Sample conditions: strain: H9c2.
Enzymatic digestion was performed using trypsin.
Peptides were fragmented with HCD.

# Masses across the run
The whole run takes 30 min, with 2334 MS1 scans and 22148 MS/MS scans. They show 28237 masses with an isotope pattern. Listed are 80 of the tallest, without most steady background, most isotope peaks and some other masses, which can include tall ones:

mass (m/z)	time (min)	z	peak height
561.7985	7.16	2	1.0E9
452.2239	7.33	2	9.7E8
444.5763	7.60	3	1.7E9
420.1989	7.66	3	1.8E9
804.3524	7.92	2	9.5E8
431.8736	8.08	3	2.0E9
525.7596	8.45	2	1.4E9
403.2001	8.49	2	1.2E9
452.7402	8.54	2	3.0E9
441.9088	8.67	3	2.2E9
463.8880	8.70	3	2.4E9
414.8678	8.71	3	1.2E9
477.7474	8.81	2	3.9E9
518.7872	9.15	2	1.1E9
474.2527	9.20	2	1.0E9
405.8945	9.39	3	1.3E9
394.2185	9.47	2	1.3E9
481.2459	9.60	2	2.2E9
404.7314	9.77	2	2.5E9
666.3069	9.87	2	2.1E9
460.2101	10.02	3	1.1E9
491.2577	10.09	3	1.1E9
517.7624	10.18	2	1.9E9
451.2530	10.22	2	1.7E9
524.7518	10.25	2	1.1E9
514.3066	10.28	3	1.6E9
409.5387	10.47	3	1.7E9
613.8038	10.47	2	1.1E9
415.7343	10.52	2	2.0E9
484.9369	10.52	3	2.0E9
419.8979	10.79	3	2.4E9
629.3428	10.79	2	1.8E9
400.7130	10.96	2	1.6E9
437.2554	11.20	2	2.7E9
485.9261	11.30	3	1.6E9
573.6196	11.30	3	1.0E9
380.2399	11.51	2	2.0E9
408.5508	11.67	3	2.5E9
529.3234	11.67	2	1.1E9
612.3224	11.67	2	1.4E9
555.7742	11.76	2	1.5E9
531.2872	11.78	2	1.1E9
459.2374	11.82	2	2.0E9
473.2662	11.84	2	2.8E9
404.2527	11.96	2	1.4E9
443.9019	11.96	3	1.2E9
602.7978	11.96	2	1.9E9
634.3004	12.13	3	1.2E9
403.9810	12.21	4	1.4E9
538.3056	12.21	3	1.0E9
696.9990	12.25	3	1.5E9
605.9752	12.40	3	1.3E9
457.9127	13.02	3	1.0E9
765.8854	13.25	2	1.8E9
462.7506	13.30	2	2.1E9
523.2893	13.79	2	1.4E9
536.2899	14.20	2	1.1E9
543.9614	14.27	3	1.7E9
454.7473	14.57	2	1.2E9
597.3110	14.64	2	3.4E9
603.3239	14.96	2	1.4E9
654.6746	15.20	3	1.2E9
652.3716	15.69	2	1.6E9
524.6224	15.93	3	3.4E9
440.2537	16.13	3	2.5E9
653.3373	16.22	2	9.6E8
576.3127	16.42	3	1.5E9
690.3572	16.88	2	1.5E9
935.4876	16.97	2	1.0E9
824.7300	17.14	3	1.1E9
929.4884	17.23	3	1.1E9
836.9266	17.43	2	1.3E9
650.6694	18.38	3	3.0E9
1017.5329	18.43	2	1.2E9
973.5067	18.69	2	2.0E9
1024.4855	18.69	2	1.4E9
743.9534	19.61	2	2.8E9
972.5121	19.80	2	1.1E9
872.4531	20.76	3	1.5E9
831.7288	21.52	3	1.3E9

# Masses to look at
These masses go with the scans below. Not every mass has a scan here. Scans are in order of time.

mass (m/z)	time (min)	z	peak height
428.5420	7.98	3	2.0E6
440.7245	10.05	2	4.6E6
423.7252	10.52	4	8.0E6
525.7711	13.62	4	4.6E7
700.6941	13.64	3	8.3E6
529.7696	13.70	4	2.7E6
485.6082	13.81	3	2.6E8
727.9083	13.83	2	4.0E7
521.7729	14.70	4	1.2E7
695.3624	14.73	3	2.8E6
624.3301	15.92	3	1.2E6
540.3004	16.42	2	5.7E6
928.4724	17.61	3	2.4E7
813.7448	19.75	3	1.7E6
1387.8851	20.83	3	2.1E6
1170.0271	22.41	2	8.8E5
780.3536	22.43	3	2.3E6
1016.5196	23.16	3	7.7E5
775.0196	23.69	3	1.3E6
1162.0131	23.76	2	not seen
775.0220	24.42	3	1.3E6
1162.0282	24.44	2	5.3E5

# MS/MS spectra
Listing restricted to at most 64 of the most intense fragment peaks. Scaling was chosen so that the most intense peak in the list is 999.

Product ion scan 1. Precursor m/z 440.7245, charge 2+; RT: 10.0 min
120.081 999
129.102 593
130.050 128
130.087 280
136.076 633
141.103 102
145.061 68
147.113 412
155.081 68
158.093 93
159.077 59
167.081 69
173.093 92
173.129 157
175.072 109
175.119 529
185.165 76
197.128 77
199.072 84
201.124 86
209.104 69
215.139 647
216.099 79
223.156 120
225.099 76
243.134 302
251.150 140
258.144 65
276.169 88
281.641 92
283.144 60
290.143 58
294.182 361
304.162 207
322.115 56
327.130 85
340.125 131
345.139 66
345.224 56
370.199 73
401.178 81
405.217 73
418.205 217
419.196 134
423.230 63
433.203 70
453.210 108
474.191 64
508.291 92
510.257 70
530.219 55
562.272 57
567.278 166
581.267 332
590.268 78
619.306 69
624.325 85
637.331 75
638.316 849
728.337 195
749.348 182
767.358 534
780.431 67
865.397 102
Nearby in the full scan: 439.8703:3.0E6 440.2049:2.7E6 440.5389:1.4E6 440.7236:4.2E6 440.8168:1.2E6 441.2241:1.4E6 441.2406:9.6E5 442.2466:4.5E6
Ranking: {"IEAGSEFK": 0.99}
Explained peaks: y1 147.113; y2 294.182; y4 510.257; y5 567.278; y6 638.316; y7 767.358; b2 243.134; y1-H2O 129.102; y1-NH3 130.087; y2-H2O 276.169; y3-H2O 405.217; y7-H2O 749.348; a2 215.139; int(GS) 145.061; int(AGS) 216.099; int(EAGS) 345.139; imm(F) 120.081
Probably mixed in: DSHLHFYQDR [z=3] - y1 175.119; b3 340.125; y3 418.205; b4 453.210; y4 581.267; b5 590.268; y5 728.337; y6 865.397

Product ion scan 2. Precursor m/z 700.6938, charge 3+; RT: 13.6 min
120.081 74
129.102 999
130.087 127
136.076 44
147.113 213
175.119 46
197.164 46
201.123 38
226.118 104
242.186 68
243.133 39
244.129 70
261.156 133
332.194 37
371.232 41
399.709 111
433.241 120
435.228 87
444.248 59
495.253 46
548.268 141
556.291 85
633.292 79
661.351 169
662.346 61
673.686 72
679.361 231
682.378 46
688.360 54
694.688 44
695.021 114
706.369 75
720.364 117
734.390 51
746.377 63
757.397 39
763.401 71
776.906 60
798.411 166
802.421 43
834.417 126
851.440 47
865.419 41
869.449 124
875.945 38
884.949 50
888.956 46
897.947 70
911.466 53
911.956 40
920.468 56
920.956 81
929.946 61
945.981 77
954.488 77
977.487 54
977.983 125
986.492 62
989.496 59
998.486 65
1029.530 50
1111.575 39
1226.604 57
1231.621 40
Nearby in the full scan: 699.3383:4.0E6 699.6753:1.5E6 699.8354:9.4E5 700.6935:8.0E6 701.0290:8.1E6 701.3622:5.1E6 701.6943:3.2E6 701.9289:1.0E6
Ranking: {"KLEM(ox)DLKDLEAHIDTANK": 0.99}
Explained peaks: y1 147.113; y2 261.156; y3 332.194; y4 433.241; y5 548.268; y6 661.351; y7 798.411; y7²⁺ 399.709; y8 869.449; y8²⁺ 435.228; y9 998.486; y10 1111.575; y10²⁺ 556.291; y11 1226.604; y13²⁺ 734.390; y15²⁺ 865.419; y16²⁺ 929.946; y17²⁺ 986.492; b2 242.186; b3 371.232; b5 633.292; b6 746.377; b8 989.496; b8²⁺ 495.253; b10 1231.621; b12²⁺ 720.364; b13²⁺ 776.906; b14²⁺ 834.417; b15²⁺ 884.949; b16²⁺ 920.468; b17²⁺ 977.487; y1-H2O 129.102; y1-NH3 130.087; y2-NH3 244.129; y8-H2O 851.440; y16-CH4SO²⁺ 897.947; y17-CH4SO²⁺ 954.488; y17-NH3²⁺ 977.983; b6-CH4SO 682.378; b15-H2O²⁺ 875.945; b16-H2O²⁺ 911.466; b16-NH3²⁺ 911.956; precursor-CH4SO³⁺ 679.361; precursor-H2O³⁺ 694.688; precursor-NH3³⁺ 695.021; int(LE) 243.133

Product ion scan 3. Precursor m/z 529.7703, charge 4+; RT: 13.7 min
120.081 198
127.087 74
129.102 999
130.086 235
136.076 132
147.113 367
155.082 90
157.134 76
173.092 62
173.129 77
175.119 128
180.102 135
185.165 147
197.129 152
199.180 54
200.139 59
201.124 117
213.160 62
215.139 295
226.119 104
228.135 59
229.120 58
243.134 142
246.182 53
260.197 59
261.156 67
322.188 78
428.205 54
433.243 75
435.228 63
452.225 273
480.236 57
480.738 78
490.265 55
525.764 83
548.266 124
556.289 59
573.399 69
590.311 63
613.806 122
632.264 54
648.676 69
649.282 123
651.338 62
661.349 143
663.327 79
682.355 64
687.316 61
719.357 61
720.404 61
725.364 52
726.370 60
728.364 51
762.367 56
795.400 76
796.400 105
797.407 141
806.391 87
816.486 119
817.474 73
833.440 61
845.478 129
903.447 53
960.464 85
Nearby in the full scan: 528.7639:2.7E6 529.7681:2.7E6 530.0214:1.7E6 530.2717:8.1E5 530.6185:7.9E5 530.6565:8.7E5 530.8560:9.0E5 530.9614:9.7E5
Relative to scan 2, this peptide measures about 15.99 Da heavier. Recurring here: that scan's y1, y2, y4, y5, y6, y8²⁺ and y10²⁺. Moved by the same mass, divided by the ion's charge: scan 2's b5 to 649.282, b6 to 762.367, b12²⁺ to 728.364.
Ranking: {"KLEM(diox)DLKDLEAHIDTANK": 0.80, "something unlisted": 0.20}
Explained peaks: y1 147.113; y2 261.156; y4 433.243; y5 548.266; y6 661.349; y8²⁺ 435.228; y10²⁺ 556.289; y11²⁺ 613.806; y17³⁺ 663.327; b5 649.282; b6 762.367; b12²⁺ 728.364; y1-H2O 129.102; y1-NH3 130.086; b5-NH3 632.264; b12-H2O²⁺ 719.357; int(AHI) 322.188

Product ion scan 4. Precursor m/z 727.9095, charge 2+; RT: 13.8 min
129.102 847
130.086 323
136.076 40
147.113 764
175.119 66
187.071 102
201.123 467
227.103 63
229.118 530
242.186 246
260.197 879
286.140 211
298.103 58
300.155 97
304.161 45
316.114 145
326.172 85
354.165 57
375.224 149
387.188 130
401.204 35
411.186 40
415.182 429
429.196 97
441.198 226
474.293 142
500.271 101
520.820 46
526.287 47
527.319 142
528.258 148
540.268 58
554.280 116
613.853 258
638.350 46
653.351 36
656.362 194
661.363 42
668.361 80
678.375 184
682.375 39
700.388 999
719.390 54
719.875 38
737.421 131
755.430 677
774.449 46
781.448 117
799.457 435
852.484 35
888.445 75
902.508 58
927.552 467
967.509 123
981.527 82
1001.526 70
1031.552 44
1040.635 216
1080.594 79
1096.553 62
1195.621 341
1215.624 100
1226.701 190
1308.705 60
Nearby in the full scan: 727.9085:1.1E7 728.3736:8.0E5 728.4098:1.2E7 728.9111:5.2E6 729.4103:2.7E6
Ranking: {"VEGEIKVPEVDIK": 0.99}
Explained peaks: y1 147.113; y2 260.197; y3 375.224; y4 474.293; y6 700.388; y7 799.457; y8 927.552; y9 1040.635; y9²⁺ 520.820; y11 1226.701; y11²⁺ 613.853; y12²⁺ 678.375; b2 229.118; b3 286.140; b4 415.182; b6 656.362; b7 755.430; b8 852.484; b9 981.527; b10 1080.594; b11 1195.621; b12 1308.705; y1-H2O 129.102; y1-NH3 130.086; y2-H2O 242.186; y6-H2O 682.375; y7-H2O 781.448; b6-H2O 638.350; b7-H2O 737.421; a2 201.123; a4 387.188; precursor-NH3²⁺ 719.390; int(EG) 187.071; int(PE) 227.103; int(EGE-H2O) 298.103; int(GEI) 300.155; int(EGE) 316.114; int(VPE) 326.172; int(EGEI) 429.196; int(PEVD) 441.198; int(PEVDI) 554.280

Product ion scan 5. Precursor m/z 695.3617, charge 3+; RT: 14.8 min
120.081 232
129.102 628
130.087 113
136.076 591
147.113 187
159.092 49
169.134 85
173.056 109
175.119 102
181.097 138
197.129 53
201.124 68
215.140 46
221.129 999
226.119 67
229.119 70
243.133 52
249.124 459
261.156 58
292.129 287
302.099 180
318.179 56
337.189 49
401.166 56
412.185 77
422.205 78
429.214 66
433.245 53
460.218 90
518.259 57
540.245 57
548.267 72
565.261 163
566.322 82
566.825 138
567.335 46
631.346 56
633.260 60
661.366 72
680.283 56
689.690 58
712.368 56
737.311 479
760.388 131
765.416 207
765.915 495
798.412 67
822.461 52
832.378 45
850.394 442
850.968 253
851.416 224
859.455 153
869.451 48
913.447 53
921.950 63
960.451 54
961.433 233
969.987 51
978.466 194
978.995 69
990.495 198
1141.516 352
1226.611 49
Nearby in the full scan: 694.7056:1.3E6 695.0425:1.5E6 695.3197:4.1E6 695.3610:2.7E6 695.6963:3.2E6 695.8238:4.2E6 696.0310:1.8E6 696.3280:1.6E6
Relative to scan 2, this peptide measures about 16.00 Da lighter. The peaks in common include scan 2's y1, y2, y4, y5, y7, y8 and y11. Moved by the same mass, divided by the ion's charge: that scan's b12²⁺ to 712.368, y16²⁺ to 921.950.
Ranking: {"KLEMDLKDLEAHIDTANK": 0.90}
Explained peaks: y1 147.113; y2 261.156; y4 433.245; y5 548.267; y7 798.412; y8 869.451; y11 1226.611; y16²⁺ 921.950; b12²⁺ 712.368; y1-H2O 129.102; y1-NH3 130.087; y16-NH3²⁺ 913.447; y17-NH3²⁺ 969.987; b13-NH3²⁺ 760.388; precursor-NH3³⁺ 689.690

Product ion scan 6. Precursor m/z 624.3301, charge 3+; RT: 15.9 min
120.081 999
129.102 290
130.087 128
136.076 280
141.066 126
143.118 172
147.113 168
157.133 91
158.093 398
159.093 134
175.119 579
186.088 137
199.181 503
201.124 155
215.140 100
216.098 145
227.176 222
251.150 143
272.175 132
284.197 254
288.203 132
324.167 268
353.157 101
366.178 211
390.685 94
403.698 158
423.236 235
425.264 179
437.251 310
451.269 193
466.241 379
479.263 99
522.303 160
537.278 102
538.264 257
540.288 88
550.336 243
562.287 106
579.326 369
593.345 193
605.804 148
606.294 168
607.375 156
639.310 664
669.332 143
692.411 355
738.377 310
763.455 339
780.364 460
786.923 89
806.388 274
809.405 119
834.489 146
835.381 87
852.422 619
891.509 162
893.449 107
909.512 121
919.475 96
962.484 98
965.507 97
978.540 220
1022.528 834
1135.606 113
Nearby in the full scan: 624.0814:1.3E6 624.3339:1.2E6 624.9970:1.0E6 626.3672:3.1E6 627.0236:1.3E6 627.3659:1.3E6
Ranking: {"NTHLAQDISQALLYQR": 0.99}
Explained peaks: y1 175.119; y4 579.326; y5 692.411; y7 891.509; y8 978.540; b2 216.098; b3 353.157; b4 466.241; b5 537.278; b7 780.364; b7²⁺ 390.685; b8 893.449; y1-NH3 158.093; b6-H2O²⁺ 324.167; int(THLA) 423.236; imm(Y) 136.076

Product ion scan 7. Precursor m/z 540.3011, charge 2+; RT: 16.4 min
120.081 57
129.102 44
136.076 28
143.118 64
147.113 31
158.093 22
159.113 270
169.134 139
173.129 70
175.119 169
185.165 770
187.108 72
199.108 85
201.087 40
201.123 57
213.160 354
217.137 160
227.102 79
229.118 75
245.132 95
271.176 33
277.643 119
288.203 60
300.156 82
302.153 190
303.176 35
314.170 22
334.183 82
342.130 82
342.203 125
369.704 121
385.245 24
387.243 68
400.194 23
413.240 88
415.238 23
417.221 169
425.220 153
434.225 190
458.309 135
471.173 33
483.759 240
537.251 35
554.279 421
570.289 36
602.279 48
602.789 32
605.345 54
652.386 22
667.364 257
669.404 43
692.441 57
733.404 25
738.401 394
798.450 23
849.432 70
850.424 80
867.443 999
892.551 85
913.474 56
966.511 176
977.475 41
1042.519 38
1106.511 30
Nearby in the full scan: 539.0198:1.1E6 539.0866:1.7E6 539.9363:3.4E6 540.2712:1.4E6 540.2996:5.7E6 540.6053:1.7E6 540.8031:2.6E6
Ranking: {"IVEALHNQR": 0.99}
Explained peaks: y1 175.119; y2 303.176; y3 417.221; y4 554.279; y4²⁺ 277.643; y5 667.364; y5²⁺ 334.183; y6 738.401; y6²⁺ 369.704; y7 867.443; y7²⁺ 434.225; y8 966.511; y8²⁺ 483.759; b2 213.160; b3 342.203; b4 413.240; y1-NH3 158.093; y3-NH3 400.194; y4-NH3 537.251; y7-H2O 849.432; y7-NH3 850.424; y7-H2O²⁺ 425.220; a2 185.165; a4 385.245; int(EA) 201.087; int(VE-CO) 201.123; int(VE) 229.118; int(VEA) 300.156; int(EAL) 314.170

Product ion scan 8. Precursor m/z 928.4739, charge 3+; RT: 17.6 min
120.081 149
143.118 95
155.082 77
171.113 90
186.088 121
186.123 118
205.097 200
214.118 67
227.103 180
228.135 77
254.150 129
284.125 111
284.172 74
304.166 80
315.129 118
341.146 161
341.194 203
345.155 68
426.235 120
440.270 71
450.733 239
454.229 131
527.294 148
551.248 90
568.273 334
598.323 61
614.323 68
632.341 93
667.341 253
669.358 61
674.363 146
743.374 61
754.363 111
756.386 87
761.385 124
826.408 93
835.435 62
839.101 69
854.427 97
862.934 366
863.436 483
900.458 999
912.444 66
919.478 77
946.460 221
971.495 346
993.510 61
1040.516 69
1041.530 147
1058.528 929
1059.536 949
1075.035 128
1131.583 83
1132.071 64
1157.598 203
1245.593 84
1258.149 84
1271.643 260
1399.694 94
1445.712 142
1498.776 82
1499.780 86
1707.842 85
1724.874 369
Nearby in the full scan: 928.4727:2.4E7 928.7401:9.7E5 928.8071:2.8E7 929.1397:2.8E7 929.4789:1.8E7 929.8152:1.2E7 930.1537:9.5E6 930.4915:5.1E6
Ranking: {"FGVSAGLEGQIPEGGLNVSAPEFSVGHK": 0.99}
Explained peaks: y2 284.172; y3 341.194; y5 527.294; y6 674.363; y8 900.458; y8²⁺ 450.733; y9 971.495; y10 1058.528; y11 1157.598; y12 1271.643; y15 1498.776; y17 1724.874; y17²⁺ 862.934; y18²⁺ 919.478; b2 205.097; b3 304.166; b7 632.341; b8 761.385; b10 946.460; b15 1399.694; y10-H2O 1040.516; y17-NH3²⁺ 854.427; b8-H2O 743.374; b11-H2O 1041.530; int(GL-CO) 143.118; int(GL) 171.113; int(GQ) 186.088; int(NV-CO) 186.123; int(NV) 214.118; int(PE) 227.103; int(LN) 228.135; int(PEG) 284.125; int(EGQ) 315.129; int(PEGG) 341.146; int(PEGGL) 454.229; int(PEGGLN) 568.273; imm(F) 120.081; y17²⁺ M+1 863.436; y10 M+1 1059.536; y15 M+1 1499.780

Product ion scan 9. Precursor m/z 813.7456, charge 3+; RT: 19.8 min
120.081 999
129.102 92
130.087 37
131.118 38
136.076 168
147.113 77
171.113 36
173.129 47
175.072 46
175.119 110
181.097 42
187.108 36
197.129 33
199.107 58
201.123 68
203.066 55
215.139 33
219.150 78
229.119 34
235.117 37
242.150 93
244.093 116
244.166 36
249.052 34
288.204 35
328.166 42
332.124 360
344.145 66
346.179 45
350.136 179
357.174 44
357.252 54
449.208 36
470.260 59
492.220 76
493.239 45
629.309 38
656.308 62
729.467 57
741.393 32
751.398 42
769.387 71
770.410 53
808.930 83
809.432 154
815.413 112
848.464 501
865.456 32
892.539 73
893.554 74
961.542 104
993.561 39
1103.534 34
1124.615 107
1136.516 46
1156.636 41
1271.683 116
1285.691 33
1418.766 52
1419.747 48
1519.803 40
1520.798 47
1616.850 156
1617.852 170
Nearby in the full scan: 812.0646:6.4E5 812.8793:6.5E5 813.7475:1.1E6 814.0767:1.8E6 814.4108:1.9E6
Ranking: {"DSFVSSSLPTFFYIPHQEPLK": 0.99}
Explained peaks: y1 147.113; y3 357.252; y6 751.398; y7 848.464; y8 961.542; y9 1124.615; y10 1271.683; y11 1418.766; y12 1519.803; y13 1616.850; y13²⁺ 808.930; y14²⁺ 865.456; b2 203.066; b3 350.136; b4 449.208; y1-H2O 129.102; y1-NH3 130.087; b3-H2O 332.124; a2 175.072; int(PT-CO) 171.113; int(SL-CO) 173.129; int(PT-H2O) 181.097; int(VS) 187.108; int(PT) 199.107; int(SL) 201.123; int(PTF-H2O) 328.166; int(PTF) 346.179; int(PHQE) 492.220; int(PTFFY) 656.308; imm(F) 120.081; imm(Y) 136.076; y13²⁺ M+1 809.432; y12 M+1 1520.798; y13 M+1 1617.852

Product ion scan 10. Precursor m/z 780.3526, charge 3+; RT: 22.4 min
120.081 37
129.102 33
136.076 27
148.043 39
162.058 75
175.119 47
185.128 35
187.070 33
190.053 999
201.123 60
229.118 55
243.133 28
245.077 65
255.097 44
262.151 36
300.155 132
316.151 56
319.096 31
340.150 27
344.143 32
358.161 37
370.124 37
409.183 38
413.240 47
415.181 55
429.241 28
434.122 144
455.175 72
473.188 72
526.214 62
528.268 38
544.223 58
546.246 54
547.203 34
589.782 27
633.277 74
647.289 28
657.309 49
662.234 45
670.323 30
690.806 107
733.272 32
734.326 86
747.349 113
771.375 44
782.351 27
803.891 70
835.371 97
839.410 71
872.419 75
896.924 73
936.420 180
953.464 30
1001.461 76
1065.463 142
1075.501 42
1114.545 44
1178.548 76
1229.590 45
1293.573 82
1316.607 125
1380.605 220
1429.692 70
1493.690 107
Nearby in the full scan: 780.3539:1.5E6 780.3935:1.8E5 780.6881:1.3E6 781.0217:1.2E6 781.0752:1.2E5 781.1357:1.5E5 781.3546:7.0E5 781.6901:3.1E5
Ranking: {"(ac)-M(ox)EDLDALLSDLETTTSHM(ox)SR": 0.99}
Explained peaks: y1 175.119; y2 262.151; y3 409.183; y4 546.246; y5 633.277; y6 734.326; y7 835.371; y8 936.420; y9 1065.463; y10 1178.548; y10²⁺ 589.782; y11 1293.573; y11²⁺ 647.289; y12 1380.605; y12²⁺ 690.806; y13 1493.690; y13²⁺ 747.349; y14²⁺ 803.891; y15²⁺ 839.410; y16²⁺ 896.924; y17²⁺ 953.464; y19²⁺ 1075.501; b1 190.053; b2 319.096; b3 434.122; b4 547.203; b5 662.234; b6 733.272; y6-CH4SO 670.323; y7-CH4SO 771.375; y8-CH4SO 872.419; y9-CH4SO 1001.461; y10-CH4SO 1114.545; y12-CH4SO 1316.607; y13-CH4SO 1429.692; b2-CH4SO 255.097; b3-CH4SO 370.124; b7-CH4SO 782.351; a1 162.058; int(AL) 185.128; int(DA) 187.070; int(LS) 201.123; int(DL) 229.118; int(LE) 243.133; int(ED) 245.077; int(LDA) 300.155; int(LSD) 316.151; int(EDL-H2O) 340.150; int(DLD) 344.143; int(EDL) 358.161; int(LDAL) 413.240; int(DLDA) 415.181; int(EDLD) 473.188

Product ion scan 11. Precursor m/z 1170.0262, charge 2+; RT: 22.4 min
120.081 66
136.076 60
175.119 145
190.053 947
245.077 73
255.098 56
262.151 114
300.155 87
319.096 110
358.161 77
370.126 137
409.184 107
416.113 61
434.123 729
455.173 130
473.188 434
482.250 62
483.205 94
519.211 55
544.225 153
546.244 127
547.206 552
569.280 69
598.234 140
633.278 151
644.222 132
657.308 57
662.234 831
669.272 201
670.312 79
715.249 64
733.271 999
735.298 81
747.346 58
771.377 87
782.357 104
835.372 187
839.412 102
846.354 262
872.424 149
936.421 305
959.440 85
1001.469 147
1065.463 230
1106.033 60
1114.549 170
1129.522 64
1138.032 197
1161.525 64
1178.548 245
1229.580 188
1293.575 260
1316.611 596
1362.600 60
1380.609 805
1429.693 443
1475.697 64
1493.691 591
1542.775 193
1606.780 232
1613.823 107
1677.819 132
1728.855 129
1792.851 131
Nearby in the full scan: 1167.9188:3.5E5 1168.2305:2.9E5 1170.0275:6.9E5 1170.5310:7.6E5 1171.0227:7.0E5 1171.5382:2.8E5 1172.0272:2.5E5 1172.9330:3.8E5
The same neutral mass as scan 10, at another charge and at about the same time. The peaks in common include that scan's y8, y9, y10, y11, y12, y13, y13²⁺ and y15²⁺.
Ranking: {"(ac)-M(ox)EDLDALLSDLETTTSHM(ox)SR": 0.99}
Explained peaks: y1 175.119; y2 262.151; y3 409.184; y4 546.244; y5 633.278; y7 835.372; y8 936.421; y9 1065.463; y10 1178.548; y11 1293.575; y12 1380.609; y13 1493.691; y13²⁺ 747.346; y14 1606.780; y15 1677.819; y15²⁺ 839.412; y16 1792.851; b1 190.053; b2 319.096; b3 434.123; b4 547.206; b5 662.234; b6 733.271; b7 846.354; b8 959.440; y4-CH4SO 482.250; y5-CH4SO 569.280; y7-CH4SO 771.377; y8-CH4SO 872.424; y9-CH4SO 1001.469; y10-CH4SO 1114.549; y11-CH4SO 1229.580; y12-CH4SO 1316.611; y12-H2O 1362.600; y13-CH4SO 1429.693; y14-CH4SO 1542.775; y15-CH4SO 1613.823; b2-CH4SO 255.098; b3-CH4SO 370.126; b3-H2O 416.113; b4-CH4SO 483.205; b5-CH4SO 598.234; b5-H2O 644.222; b6-CH4SO 669.272; b7-CH4SO 782.357; a4 519.211; int(ED) 245.077; int(LDA) 300.155; int(EDL) 358.161; int(EDLD) 473.188

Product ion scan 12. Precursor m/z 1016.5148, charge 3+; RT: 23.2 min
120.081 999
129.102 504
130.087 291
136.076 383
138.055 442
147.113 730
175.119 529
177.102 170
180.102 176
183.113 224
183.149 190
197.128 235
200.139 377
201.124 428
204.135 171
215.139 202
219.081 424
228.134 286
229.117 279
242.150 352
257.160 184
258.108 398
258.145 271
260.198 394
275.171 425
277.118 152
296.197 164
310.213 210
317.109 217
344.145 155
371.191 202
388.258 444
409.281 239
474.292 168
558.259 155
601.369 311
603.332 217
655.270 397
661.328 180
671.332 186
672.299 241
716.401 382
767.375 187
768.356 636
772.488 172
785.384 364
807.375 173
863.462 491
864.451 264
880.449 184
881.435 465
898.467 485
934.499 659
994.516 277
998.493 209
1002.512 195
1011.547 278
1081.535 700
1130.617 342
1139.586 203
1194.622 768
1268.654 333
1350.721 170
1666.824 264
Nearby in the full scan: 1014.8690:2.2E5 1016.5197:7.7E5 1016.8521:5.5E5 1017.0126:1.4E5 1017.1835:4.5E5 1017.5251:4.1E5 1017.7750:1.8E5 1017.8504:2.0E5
Ranking: {"QVSDNQLLLQELGSGDGVIM(ox)AFDNVLQK": 0.99}
Explained peaks: y1 147.113; y2 275.171; y3 388.258; y5 601.369; y6 716.401; y7 863.462; y8 934.499; y9 1081.535; y10 1194.622; y12 1350.721; y16 1666.824; b2 228.134; b6 672.299; b7 785.384; b8 898.467; b9 1011.547; b10 1139.586; b11 1268.654; y1-H2O 129.102; y1-NH3 130.087; y2-H2O 257.160; y2-NH3 258.145; y10-CH4SO 1130.617; b6-NH3 655.270; b7-H2O 767.375; b7-NH3 768.356; b8-H2O 880.449; b8-NH3 881.435; b9-NH3 994.516; a2 200.139; int(M(ox)A) 219.081; int(QL) 242.150; int(QE) 258.108; int(SDN) 317.109; int(LQE) 371.191; imm(F) 120.081

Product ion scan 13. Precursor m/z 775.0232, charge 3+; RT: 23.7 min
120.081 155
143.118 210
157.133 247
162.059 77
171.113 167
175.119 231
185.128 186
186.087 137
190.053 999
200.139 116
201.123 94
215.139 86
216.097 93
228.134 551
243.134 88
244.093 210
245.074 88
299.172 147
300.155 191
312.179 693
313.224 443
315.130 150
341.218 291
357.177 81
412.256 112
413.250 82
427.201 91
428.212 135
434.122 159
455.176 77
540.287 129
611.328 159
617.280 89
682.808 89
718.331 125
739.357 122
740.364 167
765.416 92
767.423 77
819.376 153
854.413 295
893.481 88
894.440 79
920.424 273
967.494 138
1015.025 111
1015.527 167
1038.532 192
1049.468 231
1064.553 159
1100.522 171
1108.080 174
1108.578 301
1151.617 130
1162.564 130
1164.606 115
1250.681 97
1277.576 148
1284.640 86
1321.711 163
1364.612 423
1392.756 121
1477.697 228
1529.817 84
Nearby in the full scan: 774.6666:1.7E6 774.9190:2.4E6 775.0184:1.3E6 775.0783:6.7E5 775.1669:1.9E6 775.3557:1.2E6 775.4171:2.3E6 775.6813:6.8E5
Compared with scan 10, this peptide measures about 15.99 Da lighter. Shared peaks include scan 10's b1, b3 and y1. Moved by the same mass: that scan's y5 to 617.280, y6 to 718.331, y7 to 819.376, y8 to 920.424, y9 to 1049.468.
Ranking: {"(ac)-M(ox)EDLDALLSDLETTTSHMSR": 0.99}
Explained peaks: y1 175.119; y5 617.280; y6 718.331; y7 819.376; y8 920.424; y9 1049.468; y11 1277.576; y12 1364.612; y12²⁺ 682.808; y13 1477.697; y13²⁺ 739.357; b1 190.053; b3 434.122; a1 162.059; int(LDA) 300.155
Probably mixed in: IGGILANELSVDEAALHAAVIAINEAIDHR [z=4] - b2 171.113; b3 228.134; y2 312.179; b4 341.218; y3 427.201; y4 540.287; y5 611.328; y6 740.364; y7 854.413; y8 967.494; y9 1038.532; y10 1151.617; y11 1250.681; y13 1392.756; y14 1529.817

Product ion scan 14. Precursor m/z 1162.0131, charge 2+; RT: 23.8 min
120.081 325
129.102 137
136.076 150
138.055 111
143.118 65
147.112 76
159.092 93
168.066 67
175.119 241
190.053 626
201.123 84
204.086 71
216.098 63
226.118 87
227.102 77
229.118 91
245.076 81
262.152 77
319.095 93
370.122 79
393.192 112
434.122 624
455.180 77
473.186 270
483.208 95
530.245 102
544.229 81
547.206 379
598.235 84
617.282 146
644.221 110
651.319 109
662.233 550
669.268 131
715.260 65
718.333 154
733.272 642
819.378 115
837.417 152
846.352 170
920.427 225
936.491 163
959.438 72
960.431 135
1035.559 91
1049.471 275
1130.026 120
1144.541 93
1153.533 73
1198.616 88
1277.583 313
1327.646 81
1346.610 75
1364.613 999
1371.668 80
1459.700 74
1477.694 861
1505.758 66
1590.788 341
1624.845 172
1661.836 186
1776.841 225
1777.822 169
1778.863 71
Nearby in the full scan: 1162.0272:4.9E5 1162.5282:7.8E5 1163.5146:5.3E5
The same neutral mass as scan 13, at another charge and at about the same time. The peaks in common include scan 13's y5, y6, y7, y8, y9, y11, y12 and y13.
Ranking: {"(ac)-M(ox)EDLDALLSDLETTTSHMSR": 0.90}
Explained peaks: y1 175.119; y2 262.152; y3 393.192; y4 530.245; y5 617.282; y6 718.333; y7 819.378; y8 920.427; y9 1049.471; y11 1277.583; y12 1364.613; y13 1477.694; y14 1590.788; y15 1661.836; y16 1776.841; b1 190.053; b2 319.095; b3 434.122; b4 547.206; b5 662.233; b6 733.272; b7 846.352; b8 959.438; y10-H2O 1144.541; y12-H2O 1346.610; y13-H2O 1459.700; b3-CH4SO 370.122; b4-CH4SO 483.208; b5-CH4SO 598.235; b5-H2O 644.221; b6-CH4SO 669.268; b6-H2O 715.260; precursor-CH4SO²⁺ 1130.026; int(LS) 201.123; int(DL) 229.118; int(ED) 245.076; int(EDLD) 473.186

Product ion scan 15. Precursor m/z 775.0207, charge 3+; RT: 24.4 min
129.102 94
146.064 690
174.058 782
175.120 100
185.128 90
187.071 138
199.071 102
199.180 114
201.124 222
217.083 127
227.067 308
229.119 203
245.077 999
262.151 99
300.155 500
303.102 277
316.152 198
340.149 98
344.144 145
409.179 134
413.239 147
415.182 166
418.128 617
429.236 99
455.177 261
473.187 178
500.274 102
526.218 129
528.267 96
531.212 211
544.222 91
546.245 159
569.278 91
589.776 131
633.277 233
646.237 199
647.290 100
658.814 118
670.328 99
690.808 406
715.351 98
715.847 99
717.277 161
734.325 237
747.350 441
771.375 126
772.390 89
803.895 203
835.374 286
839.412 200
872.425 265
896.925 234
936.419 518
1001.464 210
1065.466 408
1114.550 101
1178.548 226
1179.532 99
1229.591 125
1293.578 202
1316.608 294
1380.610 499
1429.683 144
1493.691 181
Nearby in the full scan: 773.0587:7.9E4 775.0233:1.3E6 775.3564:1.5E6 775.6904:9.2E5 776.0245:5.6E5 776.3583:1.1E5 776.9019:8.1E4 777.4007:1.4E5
Compared with scan 10, the neutral mass is about 16.00 Da lighter. Shared peaks include that scan's y11²⁺, y12, y12²⁺, y13, y13²⁺, y14²⁺, y15²⁺ and y16²⁺. Shifted by that mass: scan 10's b1 to 174.058, b2 to 303.102, b3 to 418.128, b4 to 531.212, b5 to 646.237.
Ranking: {"(ac)-MEDLDALLSDLETTTSHM(ox)SR": 0.99}
Explained peaks: y1 175.120; y2 262.151; y4 546.245; y5 633.277; y6 734.325; y7 835.374; y8 936.419; y9 1065.466; y10 1178.548; y10²⁺ 589.776; y11 1293.578; y11²⁺ 647.290; y12 1380.610; y12²⁺ 690.808; y13 1493.691; y13²⁺ 747.350; y14²⁺ 803.895; y15²⁺ 839.412; y16²⁺ 896.925; b1 174.058; b2 303.102; b3 418.128; b4 531.212; b5 646.237; b6 717.277; y5-CH4SO 569.278; y6-CH4SO 670.328; y7-CH4SO 771.375; y8-CH4SO 872.425; y9-CH4SO 1001.464; y10-CH4SO 1114.550; y12-CH4SO 1316.608; y13-CH4SO²⁺ 715.351; a1 146.064; int(AL) 185.128; int(DA) 187.071; int(LS) 201.124; int(ED-CO) 217.083; int(ED-H2O) 227.067; int(DL) 229.119; int(ED) 245.077; int(LDA) 300.155; int(LSD) 316.152; int(DLD) 344.144; int(LDAL) 413.239; int(DLDA) 415.182; int(LLSD) 429.236; int(EDLD) 473.187; y13-CH4SO²⁺ M+1 715.847

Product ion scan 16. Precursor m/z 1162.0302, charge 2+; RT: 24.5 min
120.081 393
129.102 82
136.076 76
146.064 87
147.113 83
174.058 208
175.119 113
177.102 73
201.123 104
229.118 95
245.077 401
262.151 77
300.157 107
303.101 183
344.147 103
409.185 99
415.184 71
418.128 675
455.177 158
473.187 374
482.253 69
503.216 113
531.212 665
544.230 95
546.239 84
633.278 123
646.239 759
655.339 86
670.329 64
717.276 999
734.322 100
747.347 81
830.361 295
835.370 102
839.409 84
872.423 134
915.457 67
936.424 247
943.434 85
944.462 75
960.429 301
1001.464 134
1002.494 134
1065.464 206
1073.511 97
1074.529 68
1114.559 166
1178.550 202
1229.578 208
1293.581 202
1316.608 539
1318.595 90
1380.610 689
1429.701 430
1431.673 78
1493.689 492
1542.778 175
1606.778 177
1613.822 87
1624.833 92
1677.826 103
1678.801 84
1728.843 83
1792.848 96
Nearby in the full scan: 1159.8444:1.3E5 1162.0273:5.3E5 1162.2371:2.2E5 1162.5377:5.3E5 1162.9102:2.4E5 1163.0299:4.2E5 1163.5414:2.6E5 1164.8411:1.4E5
Same neutral mass as scan 15, in a different charge state and at about the same time. Shared peaks include that scan's y8, y9, y10, y11, y12, y13, y13²⁺ and y15²⁺.
Ranking: {"(ac)-MEDLDALLSDLETTTSHM(ox)SR": 0.99}
Explained peaks: y1 175.119; y2 262.151; y3 409.185; y4 546.239; y5 633.278; y6 734.322; y7 835.370; y8 936.424; y9 1065.464; y10 1178.550; y11 1293.581; y12 1380.610; y13 1493.689; y13²⁺ 747.347; y14 1606.778; y15 1677.826; y15²⁺ 839.409; y16 1792.848; b1 174.058; b2 303.101; b3 418.128; b4 531.212; b5 646.239; b6 717.276; b7 830.361; b8 943.434; y6-CH4SO 670.329; y8-CH4SO 872.423; y9-CH4SO 1001.464; y11-CH4SO 1229.578; y12-CH4SO 1316.608; y13-CH4SO 1429.701; y14-CH4SO 1542.778; y15-CH4SO 1613.822; y16-CH4SO 1728.843; y17-H2O²⁺ 944.462; a1 146.064; a4 503.216; int(LS) 201.123; int(DL) 229.118; int(ED) 245.077; int(LDA) 300.157; int(DLD) 344.147; int(DLDA) 415.184; int(EDLD) 473.187

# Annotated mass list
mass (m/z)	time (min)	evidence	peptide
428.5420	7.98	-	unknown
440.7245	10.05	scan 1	IEAGSEFK
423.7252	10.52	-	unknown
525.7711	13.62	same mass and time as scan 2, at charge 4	KLEM(ox)DLKDLEAHIDTANK
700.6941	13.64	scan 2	KLEM(ox)DLKDLEAHIDTANK
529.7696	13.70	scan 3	KLEM(diox)DLKDLEAHIDTANK (uncertain)
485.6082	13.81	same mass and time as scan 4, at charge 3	VEGEIKVPEVDIK
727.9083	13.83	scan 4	VEGEIKVPEVDIK
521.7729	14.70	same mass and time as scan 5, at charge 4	KLEMDLKDLEAHIDTANK
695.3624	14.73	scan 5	KLEMDLKDLEAHIDTANK
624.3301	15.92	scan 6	NTHLAQDISQALLYQR
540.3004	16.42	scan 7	IVEALHNQR
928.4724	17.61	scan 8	FGVSAGLEGQIPEGGLNVSAPEFSVGHK
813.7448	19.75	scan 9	DSFVSSSLPTFFYIPHQEPLK
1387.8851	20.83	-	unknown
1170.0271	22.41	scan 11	(ac)-M(ox)EDLDALLSDLETTTSHM(ox)SR
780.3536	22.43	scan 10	(ac)-M(ox)EDLDALLSDLETTTSHM(ox)SR
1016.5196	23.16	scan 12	QVSDNQLLLQELGSGDGVIM(ox)AFDNVLQK
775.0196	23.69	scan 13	(ac)-M(ox)EDLDALLSDLETTTSHMSR
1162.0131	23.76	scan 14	(ac)-M(ox)EDLDALLSDLETTTSHMSR
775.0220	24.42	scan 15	(ac)-MEDLDALLSDLETTTSHM(ox)SR
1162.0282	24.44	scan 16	(ac)-MEDLDALLSDLETTTSHM(ox)SR